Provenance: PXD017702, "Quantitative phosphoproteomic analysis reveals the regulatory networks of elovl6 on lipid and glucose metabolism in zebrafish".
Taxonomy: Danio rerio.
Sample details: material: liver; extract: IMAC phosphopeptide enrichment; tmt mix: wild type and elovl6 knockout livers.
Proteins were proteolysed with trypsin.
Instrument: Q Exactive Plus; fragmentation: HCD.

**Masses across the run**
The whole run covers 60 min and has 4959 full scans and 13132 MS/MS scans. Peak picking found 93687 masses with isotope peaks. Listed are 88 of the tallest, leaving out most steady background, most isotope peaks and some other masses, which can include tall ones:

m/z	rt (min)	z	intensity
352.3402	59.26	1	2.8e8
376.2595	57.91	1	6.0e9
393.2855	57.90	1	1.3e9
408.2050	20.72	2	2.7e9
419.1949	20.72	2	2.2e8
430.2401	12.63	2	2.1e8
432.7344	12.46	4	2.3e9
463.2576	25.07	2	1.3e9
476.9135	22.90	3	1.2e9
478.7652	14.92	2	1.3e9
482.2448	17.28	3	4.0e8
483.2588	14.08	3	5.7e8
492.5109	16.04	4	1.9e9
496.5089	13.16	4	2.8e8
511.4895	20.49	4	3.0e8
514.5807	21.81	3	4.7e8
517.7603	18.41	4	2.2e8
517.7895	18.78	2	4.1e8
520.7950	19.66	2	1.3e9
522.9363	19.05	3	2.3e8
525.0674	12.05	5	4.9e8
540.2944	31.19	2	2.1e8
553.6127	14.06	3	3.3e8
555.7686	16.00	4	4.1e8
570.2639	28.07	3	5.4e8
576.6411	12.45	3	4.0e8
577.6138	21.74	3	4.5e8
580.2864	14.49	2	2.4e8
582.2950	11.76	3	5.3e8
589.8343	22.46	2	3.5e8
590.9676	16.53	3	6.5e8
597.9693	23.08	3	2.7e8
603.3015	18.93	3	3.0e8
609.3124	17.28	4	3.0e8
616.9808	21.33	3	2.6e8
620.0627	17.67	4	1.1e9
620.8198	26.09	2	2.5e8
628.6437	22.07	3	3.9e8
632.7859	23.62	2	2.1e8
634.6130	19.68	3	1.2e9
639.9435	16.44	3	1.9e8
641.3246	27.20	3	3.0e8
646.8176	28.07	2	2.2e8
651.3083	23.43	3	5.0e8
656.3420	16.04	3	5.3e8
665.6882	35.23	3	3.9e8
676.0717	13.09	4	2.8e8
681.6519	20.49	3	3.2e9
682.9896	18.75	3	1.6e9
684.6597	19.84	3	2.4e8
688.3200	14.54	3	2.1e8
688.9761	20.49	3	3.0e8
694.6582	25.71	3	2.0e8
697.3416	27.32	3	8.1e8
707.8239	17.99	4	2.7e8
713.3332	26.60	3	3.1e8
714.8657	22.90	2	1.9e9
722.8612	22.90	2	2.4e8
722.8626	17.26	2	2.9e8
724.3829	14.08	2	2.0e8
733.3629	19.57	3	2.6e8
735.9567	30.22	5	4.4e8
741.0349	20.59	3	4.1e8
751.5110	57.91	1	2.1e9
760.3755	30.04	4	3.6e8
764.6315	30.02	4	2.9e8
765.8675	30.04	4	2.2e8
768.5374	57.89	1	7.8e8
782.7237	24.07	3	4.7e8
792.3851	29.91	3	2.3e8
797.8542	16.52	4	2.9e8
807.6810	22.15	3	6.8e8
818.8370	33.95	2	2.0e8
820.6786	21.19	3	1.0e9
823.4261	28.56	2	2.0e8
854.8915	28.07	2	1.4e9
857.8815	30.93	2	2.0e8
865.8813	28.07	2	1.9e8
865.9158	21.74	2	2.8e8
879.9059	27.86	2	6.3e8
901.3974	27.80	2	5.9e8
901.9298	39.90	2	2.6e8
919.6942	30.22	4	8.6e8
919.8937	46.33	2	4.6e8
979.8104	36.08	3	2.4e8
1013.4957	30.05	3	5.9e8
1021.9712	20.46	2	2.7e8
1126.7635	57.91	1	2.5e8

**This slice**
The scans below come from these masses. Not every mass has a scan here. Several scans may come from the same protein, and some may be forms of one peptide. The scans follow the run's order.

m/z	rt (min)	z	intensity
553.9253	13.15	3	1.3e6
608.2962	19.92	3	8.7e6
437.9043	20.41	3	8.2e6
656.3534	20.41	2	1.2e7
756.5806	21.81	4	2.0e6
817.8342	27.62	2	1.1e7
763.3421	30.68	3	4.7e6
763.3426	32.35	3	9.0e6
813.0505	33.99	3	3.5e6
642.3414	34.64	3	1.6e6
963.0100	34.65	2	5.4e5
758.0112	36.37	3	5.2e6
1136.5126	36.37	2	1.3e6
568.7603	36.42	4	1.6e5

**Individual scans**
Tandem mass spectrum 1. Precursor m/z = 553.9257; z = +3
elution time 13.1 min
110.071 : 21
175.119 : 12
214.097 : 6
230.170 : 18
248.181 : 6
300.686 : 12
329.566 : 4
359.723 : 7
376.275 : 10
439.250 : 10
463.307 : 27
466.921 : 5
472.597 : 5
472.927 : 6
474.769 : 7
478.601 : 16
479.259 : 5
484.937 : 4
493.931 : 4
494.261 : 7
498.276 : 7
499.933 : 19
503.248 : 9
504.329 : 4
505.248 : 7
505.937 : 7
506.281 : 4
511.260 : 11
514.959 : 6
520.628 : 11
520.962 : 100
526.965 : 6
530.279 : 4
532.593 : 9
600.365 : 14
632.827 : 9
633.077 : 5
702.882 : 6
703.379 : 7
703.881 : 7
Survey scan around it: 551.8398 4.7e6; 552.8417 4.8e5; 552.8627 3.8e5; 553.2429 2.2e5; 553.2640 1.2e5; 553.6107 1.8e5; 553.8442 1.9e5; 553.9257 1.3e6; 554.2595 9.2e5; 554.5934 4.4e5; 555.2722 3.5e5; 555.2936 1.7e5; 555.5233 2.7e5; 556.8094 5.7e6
Peptide candidates:
#1 (tmt)-GM(ox)S(ph)PTNM(ox)HSK(tmt) (confidence 0.90)
From: Histone-lysine N-methyltransferase SETD1B-A (setd1ba, Q1LY77)
Marked peaks:
ion	m/z
y(1)+	376.28
y(2)+	463.31
y(3)+	600.37
y(3)++	300.69
y(7)++	530.28
y(7)-CH4SO++	498.28
b(3)-H3PO4+	503.25
precursor-CH4SO+++	532.59
imm. H	110.07
whole tag	230.17

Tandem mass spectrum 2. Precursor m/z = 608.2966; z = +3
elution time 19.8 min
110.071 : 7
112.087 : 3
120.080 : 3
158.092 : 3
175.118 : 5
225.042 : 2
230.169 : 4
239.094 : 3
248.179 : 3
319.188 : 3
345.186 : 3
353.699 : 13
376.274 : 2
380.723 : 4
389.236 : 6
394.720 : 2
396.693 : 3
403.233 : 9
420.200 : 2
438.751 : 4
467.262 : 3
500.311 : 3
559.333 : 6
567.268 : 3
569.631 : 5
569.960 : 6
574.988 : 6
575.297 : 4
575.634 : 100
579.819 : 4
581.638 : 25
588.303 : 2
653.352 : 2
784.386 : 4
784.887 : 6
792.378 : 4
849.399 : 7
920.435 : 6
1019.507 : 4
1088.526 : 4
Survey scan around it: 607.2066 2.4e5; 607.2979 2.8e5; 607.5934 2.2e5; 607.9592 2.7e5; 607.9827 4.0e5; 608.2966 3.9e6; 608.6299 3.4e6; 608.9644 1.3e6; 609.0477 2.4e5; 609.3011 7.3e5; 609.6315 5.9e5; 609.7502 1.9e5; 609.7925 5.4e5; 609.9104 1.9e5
Peptide candidates:
#1 (tmt)-NRHS(ph)VAGPQFMGGR (confidence 0.99)
From: BTB/POZ domain-containing protein KCTD3 (shkbp1, E7FFI2)
Marked peaks:
ion	m/z
y(1)+	175.12
y(4)+	420.20
y(5)+	567.27
y(7)+	792.38
y(7)++	396.69
y(8)+	849.40
y(9)+	920.44
y(10)+	1019.51
b(2)+	500.31
b(3)++	319.19
y(1)-NH3+	158.09
y(11)-H3PO4+	1088.53
b(4)-H3PO4++	353.70
b(5)-H3PO4++	403.23
b(6)-H3PO4++	438.75
b(7)-H3PO4++	467.26
b(9)-H3PO4++	579.82
b(10)-H3PO4++	653.35
precursor-H3PO4+++	575.63
imm. H	110.07
imm. R-NH3	112.09
imm. F	120.08
whole tag	230.17

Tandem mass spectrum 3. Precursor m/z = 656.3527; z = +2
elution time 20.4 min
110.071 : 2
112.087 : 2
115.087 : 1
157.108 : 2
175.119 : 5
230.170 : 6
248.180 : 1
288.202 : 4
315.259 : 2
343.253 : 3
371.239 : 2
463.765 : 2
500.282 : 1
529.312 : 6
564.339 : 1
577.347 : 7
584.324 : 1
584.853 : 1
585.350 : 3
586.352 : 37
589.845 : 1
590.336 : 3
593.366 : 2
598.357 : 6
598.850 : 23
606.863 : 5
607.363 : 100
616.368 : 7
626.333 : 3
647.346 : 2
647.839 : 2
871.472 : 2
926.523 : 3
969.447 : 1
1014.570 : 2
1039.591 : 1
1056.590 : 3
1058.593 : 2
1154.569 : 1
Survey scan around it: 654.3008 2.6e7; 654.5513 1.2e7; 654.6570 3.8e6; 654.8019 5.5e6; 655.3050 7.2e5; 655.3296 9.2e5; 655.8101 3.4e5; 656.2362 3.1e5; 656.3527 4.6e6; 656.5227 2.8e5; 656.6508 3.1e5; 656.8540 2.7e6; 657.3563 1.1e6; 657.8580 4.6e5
Peptide candidates:
#1 (tmt)-IGTGRET(ph)LR (confidence 0.95)
From: GAIP c-terminus interacting protein 2 (gipc2, Q7ZV93)
Marked peaks:
ion	m/z
y(1)+	175.12
y(2)+	288.20
y(8)+	969.45
b(1)+	343.25
y(1)-H2O+	157.11
y(3)-H3PO4+	371.24
y(4)-H3PO4+	500.28
y(8)-H3PO4+	871.47
b(7)-H3PO4+	926.52
b(7)-H3PO4++	463.77
b(8)-H3PO4+	1039.59
a(1)+	315.26
precursor-H3PO4++	607.36
precursor-H2O++	647.35
precursor-NH3++	647.84
imm. R-NH3	112.09
whole tag	230.17

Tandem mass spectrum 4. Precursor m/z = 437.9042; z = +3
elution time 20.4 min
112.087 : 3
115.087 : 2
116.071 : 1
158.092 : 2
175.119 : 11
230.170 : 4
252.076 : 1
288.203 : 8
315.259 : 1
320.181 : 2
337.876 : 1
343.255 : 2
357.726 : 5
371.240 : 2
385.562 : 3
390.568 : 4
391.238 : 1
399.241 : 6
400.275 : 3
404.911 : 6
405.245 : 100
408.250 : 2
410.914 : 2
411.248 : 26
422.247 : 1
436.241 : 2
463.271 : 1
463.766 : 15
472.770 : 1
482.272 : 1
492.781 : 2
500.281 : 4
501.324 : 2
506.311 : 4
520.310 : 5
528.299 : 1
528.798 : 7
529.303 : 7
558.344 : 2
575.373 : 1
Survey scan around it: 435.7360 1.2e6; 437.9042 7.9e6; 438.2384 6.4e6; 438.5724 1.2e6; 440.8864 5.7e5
Same neutral mass as scan 3, at another charge and at about the same time. Recurring here: that scan's b(1)+, y(1)+ and y(2)+.
Peptide candidates:
#1 (tmt)-IGTGRET(ph)LR (confidence 0.99)
From: GAIP c-terminus interacting protein 2 (gipc2, Q7ZV93)
Marked peaks:
ion	m/z
y(1)+	175.12
y(2)+	288.20
b(1)+	343.26
b(2)+	400.28
b(3)+	501.32
b(4)+	558.34
b(5)++	357.73
b(6)++	422.25
y(1)-NH3+	158.09
y(3)-H3PO4+	371.24
y(4)-H3PO4+	500.28
y(8)-H3PO4++	436.24
b(7)-H3PO4++	463.77
b(8)-H3PO4++	520.31
a(1)+	315.26
precursor-H3PO4+++	405.25
imm. R-NH3	112.09
whole tag	230.17

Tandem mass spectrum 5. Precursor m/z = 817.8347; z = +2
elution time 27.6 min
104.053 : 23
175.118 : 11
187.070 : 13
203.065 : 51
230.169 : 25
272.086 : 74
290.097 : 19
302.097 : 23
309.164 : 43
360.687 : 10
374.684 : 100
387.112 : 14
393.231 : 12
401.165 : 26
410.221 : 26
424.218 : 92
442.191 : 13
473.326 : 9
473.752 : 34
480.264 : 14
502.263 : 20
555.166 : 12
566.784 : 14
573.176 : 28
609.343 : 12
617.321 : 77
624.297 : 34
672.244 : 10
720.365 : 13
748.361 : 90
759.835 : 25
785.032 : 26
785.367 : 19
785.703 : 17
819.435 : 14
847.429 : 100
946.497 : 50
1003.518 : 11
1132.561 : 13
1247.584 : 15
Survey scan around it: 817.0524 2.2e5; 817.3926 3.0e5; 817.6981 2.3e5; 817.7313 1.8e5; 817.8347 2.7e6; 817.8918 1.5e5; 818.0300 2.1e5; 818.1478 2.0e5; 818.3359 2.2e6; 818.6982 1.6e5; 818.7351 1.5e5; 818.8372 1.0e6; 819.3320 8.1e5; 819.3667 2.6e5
Peptide candidates:
#1 (tmt)-YSHMVVGEDSS(ph)D (confidence 0.95)
From: Glycerol-3-phosphate acyltransferase 3-like (agpat9l, A3KGT9)
Marked peaks:
ion	m/z
b(1)+	393.23
b(2)+	480.26
b(3)+	617.32
b(4)+	748.36
b(5)+	847.43
b(6)+	946.50
b(6)++	473.75
b(7)+	1003.52
b(7)++	502.26
b(8)+	1132.56
b(8)++	566.78
b(9)+	1247.58
b(9)++	624.30
y(2)-H3PO4+	203.07
y(3)-H3PO4+	290.10
a(4)+	720.37
a(5)+	819.44
int GE	187.07
int GED	302.10
int VGED	401.17
imm. M	104.05
whole tag	230.17

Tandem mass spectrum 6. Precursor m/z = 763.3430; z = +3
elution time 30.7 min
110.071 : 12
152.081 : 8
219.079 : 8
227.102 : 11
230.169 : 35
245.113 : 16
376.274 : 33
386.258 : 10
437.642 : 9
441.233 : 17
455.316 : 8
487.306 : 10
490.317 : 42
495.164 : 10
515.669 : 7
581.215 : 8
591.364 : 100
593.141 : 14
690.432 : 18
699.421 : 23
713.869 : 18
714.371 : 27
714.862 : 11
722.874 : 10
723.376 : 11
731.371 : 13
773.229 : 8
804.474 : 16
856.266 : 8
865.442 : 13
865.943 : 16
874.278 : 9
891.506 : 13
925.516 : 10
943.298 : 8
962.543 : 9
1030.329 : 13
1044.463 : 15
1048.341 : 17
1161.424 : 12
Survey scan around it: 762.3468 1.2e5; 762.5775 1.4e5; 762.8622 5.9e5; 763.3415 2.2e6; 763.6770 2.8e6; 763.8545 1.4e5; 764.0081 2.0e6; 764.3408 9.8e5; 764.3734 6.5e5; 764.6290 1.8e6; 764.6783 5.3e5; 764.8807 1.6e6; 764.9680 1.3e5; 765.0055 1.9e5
Peptide candidates:
#1 (ac)-MDHS(ph)PTTSSLM(ox)ASNVTNK(tmt) (confidence 0.90)
From: Heterogeneous nuclear ribonucleoproteins C1/C2 isoform X2 (Hnrpc, A0A8M9PNP7)
Marked peaks:
ion	m/z
y(1)+	376.27
y(2)+	490.32
y(3)+	591.36
y(4)+	690.43
y(5)+	804.47
y(6)+	891.51
y(7)+	962.54
b(4)+	593.14
b(4)-H3PO4+	495.16
b(6)-H2O+	773.23
b(7)-H2O+	874.28
b(7)-H2O++	437.64
b(9)-H2O+	1048.34
b(10)-H2O+	1161.42
b(10)-H2O++	581.22
int M(ox)A	219.08
imm. H	110.07
whole tag	230.17

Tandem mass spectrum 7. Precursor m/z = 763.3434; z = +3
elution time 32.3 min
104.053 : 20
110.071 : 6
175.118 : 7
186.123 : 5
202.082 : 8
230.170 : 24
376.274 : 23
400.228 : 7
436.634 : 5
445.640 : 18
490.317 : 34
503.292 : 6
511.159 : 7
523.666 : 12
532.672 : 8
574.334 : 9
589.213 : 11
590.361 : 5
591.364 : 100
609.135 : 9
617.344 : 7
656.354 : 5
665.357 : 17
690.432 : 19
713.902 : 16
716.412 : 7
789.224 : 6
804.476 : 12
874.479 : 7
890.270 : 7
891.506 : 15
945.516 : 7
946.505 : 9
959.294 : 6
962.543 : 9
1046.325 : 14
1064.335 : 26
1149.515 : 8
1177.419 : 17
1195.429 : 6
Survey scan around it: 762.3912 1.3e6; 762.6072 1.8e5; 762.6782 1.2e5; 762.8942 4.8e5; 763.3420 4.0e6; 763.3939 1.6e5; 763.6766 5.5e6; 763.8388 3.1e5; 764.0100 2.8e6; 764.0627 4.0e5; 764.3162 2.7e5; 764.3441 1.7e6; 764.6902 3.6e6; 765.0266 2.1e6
The same precursor as scan 6, but 2 min later. A modification may sit on another residue here, which would move the fragments between the two sites. The peaks in common include that scan's y(1)+, y(2)+, y(3)+, y(4)+, y(5)+, y(6)+ and y(7)+.
Peptide candidates:
#1 (ac)-M(ox)DHS(ph)PTTSSLMASNVTNK(tmt) (confidence 0.98)
From: Heterogeneous nuclear ribonucleoproteins C1/C2 isoform X2 (Hnrpc, A0A8M9PNP7)
Marked peaks:
ion	m/z
y(1)+	376.27
y(2)+	490.32
y(3)+	591.36
y(4)+	690.43
y(5)+	804.48
y(6)+	891.51
y(7)+	962.54
b(4)+	609.14
b(10)+	1195.43
y(3)-NH3+	574.33
y(6)-NH3+	874.48
y(7)-NH3+	945.52
b(4)-H3PO4+	511.16
b(6)-H2O+	789.22
b(7)-H2O+	890.27
b(7)-H2O++	445.64
b(9)-H2O+	1064.34
b(9)-H2O++	532.67
b(10)-H2O+	1177.42
b(10)-H2O++	589.21
int SN	202.08
imm. M	104.05
imm. H	110.07
whole tag	230.17

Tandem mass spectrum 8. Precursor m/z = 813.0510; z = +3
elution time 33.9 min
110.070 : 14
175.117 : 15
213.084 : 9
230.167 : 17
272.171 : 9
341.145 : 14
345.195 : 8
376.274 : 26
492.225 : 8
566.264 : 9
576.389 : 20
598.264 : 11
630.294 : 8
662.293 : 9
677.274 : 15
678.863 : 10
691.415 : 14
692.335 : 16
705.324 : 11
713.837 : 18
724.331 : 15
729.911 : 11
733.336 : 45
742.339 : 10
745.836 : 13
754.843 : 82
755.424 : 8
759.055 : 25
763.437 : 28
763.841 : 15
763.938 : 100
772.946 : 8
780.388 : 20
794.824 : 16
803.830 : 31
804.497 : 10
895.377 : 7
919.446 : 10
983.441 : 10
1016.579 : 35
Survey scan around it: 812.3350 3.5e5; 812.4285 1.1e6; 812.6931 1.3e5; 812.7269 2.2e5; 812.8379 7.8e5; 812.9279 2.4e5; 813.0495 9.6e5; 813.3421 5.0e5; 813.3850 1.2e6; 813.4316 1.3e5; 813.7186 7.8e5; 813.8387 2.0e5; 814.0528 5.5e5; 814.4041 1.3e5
Peptide candidates:
#1 (tmt)-M(ox)N(deam)GS(ph)LDHPDQPDIDSIK(tmt) (confidence 0.80)
From: Isoform 2 of CUGBP Elav-like family member 1 (celf1, Q9IBD0-2) (or a close relative), if the peptide is right
Marked peaks:
ion	m/z
y(1)+	376.27
y(3)+	576.39
y(4)+	691.42
y(5)+	804.50
y(7)+	1016.58
y(10)++	678.86
b(7)-H3PO4+	983.44
b(9)-H3PO4++	598.26
b(10)-H3PO4++	662.29
precursor-H3PO4+++	780.39
int PDQ	341.15
imm. H	110.07
whole tag	230.17

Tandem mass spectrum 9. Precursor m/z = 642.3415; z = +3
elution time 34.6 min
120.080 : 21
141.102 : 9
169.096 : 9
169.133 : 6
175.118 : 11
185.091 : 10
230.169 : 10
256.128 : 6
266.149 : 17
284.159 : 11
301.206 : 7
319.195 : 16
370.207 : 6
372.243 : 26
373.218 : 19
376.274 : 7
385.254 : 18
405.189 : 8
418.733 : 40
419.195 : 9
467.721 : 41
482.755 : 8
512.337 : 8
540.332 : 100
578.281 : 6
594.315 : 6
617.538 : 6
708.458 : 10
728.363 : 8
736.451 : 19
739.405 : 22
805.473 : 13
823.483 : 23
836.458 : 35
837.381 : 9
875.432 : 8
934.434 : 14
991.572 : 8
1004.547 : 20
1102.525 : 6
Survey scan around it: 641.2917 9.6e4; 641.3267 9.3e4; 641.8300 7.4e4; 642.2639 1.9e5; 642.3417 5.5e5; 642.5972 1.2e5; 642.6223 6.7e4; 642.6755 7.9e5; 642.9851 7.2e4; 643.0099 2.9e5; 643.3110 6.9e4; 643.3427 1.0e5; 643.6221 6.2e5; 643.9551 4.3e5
Peptide candidates:
#1 (tmt)-AAPAPVSPAPPSLS(ph)PTR (confidence 0.90)
#2 (tmt)-AAPAPVSPAPPS(ph)LSPTR (confidence 0.10)
The site of the modification is ambiguous.
From: BTB/POZ domain-containing protein KCTD3 (shkbp1, E7FFI2)
Marked peaks for the first candidate:
ion	m/z
y(1)+	175.12
y(3)+	373.22
y(7)+	837.38
y(7)++	419.20
y(8)+	934.43
y(8)++	467.72
y(10)+	1102.53
b(1)+	301.21
b(2)+	372.24
b(4)+	540.33
b(6)+	736.45
b(7)+	823.48
b(9)+	991.57
y(7)-H3PO4+	739.41
y(7)-H3PO4++	370.21
y(8)-H3PO4+	836.46
y(8)-H3PO4++	418.73
y(10)-H3PO4+	1004.55
b(7)-H2O+	805.47
a(4)+	512.34
a(6)+	708.46
int AP-CO	141.10
int AP	169.10
int SP	185.09
int SPA	256.13
int PAP	266.15
int PVS	284.16
whole tag	230.17

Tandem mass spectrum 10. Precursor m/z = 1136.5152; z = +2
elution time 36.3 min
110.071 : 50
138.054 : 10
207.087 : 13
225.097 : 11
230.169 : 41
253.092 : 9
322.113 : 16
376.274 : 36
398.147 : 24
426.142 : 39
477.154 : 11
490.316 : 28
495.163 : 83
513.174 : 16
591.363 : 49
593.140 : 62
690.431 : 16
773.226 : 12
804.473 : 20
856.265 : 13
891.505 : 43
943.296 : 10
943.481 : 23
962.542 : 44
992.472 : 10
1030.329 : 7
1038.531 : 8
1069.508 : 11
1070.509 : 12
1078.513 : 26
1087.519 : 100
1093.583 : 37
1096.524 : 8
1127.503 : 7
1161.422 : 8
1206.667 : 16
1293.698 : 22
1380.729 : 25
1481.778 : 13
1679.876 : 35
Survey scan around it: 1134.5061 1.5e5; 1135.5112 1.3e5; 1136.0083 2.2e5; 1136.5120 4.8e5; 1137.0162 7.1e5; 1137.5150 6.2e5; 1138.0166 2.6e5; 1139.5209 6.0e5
Relative to scan 6, the neutral mass is about 15.99 Da lighter. The peaks in common include scan 6's b(4)+, y(1)+, y(2)+, y(3)+, y(4)+, y(5)+, y(6)+ and y(7)+.
Peptide candidates:
#1 (ac)-MDHS(ph)PTTSSLMASNVTNK(tmt) (confidence 0.98)
From: Heterogeneous nuclear ribonucleoproteins C1/C2 isoform X2 (Hnrpc, A0A8M9PNP7)
Marked peaks:
ion	m/z
y(1)+	376.27
y(2)+	490.32
y(3)+	591.36
y(4)+	690.43
y(5)+	804.47
y(6)+	891.51
y(7)+	962.54
y(8)+	1093.58
y(9)+	1206.67
y(10)+	1293.70
y(11)+	1380.73
y(12)+	1481.78
y(14)+	1679.88
y(16)++	992.47
b(3)+	426.14
b(4)+	593.14
y(16)-H3PO4++	943.48
b(4)-H3PO4+	495.16
b(6)-H2O+	773.23
b(10)-H2O+	1161.42
a(3)+	398.15
precursor-H3PO4++	1087.52
precursor-H2O++	1127.50
int DH-CO	225.10
int DH	253.09
imm. H	110.07
whole tag	230.17

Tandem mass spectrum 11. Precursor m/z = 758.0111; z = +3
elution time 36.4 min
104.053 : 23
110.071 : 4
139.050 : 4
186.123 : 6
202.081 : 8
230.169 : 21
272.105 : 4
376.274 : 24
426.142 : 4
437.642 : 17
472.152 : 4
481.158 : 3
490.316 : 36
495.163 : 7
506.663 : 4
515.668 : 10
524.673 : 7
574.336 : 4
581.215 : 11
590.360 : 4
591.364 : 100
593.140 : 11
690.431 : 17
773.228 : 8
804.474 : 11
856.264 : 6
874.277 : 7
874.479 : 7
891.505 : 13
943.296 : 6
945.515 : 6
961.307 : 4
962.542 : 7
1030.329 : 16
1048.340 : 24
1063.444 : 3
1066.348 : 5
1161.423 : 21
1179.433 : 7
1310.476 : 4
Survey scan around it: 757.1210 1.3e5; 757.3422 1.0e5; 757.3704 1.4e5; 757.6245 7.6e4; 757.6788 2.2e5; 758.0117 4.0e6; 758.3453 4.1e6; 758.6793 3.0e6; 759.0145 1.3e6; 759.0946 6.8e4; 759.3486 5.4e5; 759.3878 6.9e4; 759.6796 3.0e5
Same neutral mass as scan 10, at another charge and at about the same time. Recurring here: scan 10's b(4)+, y(1)+, y(2)+, y(3)+, y(4)+, y(5)+, y(6)+ and y(7)+.
Peptide candidates:
#1 (ac)-MDHS(ph)PTTSSLMASNVTNK(tmt) (confidence 0.99)
From: Heterogeneous nuclear ribonucleoproteins C1/C2 isoform X2 (Hnrpc, A0A8M9PNP7)
Marked peaks:
ion	m/z
y(1)+	376.27
y(2)+	490.32
y(3)+	591.36
y(4)+	690.43
y(5)+	804.47
y(6)+	891.51
y(7)+	962.54
b(3)+	426.14
b(4)+	593.14
b(9)+	1066.35
b(10)+	1179.43
b(11)+	1310.48
y(3)-NH3+	574.34
y(6)-NH3+	874.48
y(7)-NH3+	945.52
b(4)-H3PO4+	495.16
b(6)-H2O+	773.23
b(7)-H2O+	874.28
b(7)-H2O++	437.64
b(8)-H2O+	961.31
b(8)-H2O++	481.16
b(9)-H2O+	1048.34
b(9)-H2O++	524.67
b(10)-H2O+	1161.42
b(10)-H2O++	581.22
int SN	202.08
imm. M	104.05
imm. H	110.07
whole tag	230.17

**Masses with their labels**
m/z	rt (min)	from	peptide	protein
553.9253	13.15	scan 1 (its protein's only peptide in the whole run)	(tmt)-GM(ox)S(ph)PTNM(ox)HSK(tmt)	setd1ba (rests on one peptide)
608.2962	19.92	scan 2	(tmt)-NRHS(ph)VAGPQFMGGR	shkbp1
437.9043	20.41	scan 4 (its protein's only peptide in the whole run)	(tmt)-IGTGRET(ph)LR	gipc2 (rests on one peptide)
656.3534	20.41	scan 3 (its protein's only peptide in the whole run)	(tmt)-IGTGRET(ph)LR	gipc2 (rests on one peptide)
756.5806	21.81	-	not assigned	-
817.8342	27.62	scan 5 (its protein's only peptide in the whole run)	(tmt)-YSHMVVGEDSS(ph)D	agpat9l (rests on one peptide)
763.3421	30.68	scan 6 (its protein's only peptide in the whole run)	(ac)-MDHS(ph)PTTSSLM(ox)ASNVTNK(tmt)	Hnrpc (rests on one peptide)
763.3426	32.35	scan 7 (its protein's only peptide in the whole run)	(ac)-M(ox)DHS(ph)PTTSSLMASNVTNK(tmt)	Hnrpc (rests on one peptide)
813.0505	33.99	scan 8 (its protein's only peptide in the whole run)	(tmt)-M(ox)N(deam)GS(ph)LDHPDQPDIDSIK(tmt) (uncertain)	celf1 (or a close relative), if the peptide is right (rests on one peptide)
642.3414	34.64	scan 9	(tmt)-AAPAPVSPAPPSLS(ph)PTR (site uncertain)	shkbp1
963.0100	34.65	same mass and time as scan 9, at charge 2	(tmt)-AAPAPVSPAPPSLS(ph)PTR (site uncertain)	shkbp1
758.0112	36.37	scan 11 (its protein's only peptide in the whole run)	(ac)-MDHS(ph)PTTSSLMASNVTNK(tmt)	Hnrpc (rests on one peptide)
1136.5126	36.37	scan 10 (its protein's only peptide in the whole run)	(ac)-MDHS(ph)PTTSSLMASNVTNK(tmt)	Hnrpc (rests on one peptide)
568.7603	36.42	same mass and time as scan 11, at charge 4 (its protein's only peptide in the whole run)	(ac)-MDHS(ph)PTTSSLMASNVTNK(tmt)	Hnrpc (rests on one peptide)

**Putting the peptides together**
- Scans 2 and 9: 2 peptides of BTB/POZ domain-containing protein KCTD3 (shkbp1, E7FFI2). These scans cover residues 128-141 and 778-794 of its 841 residues.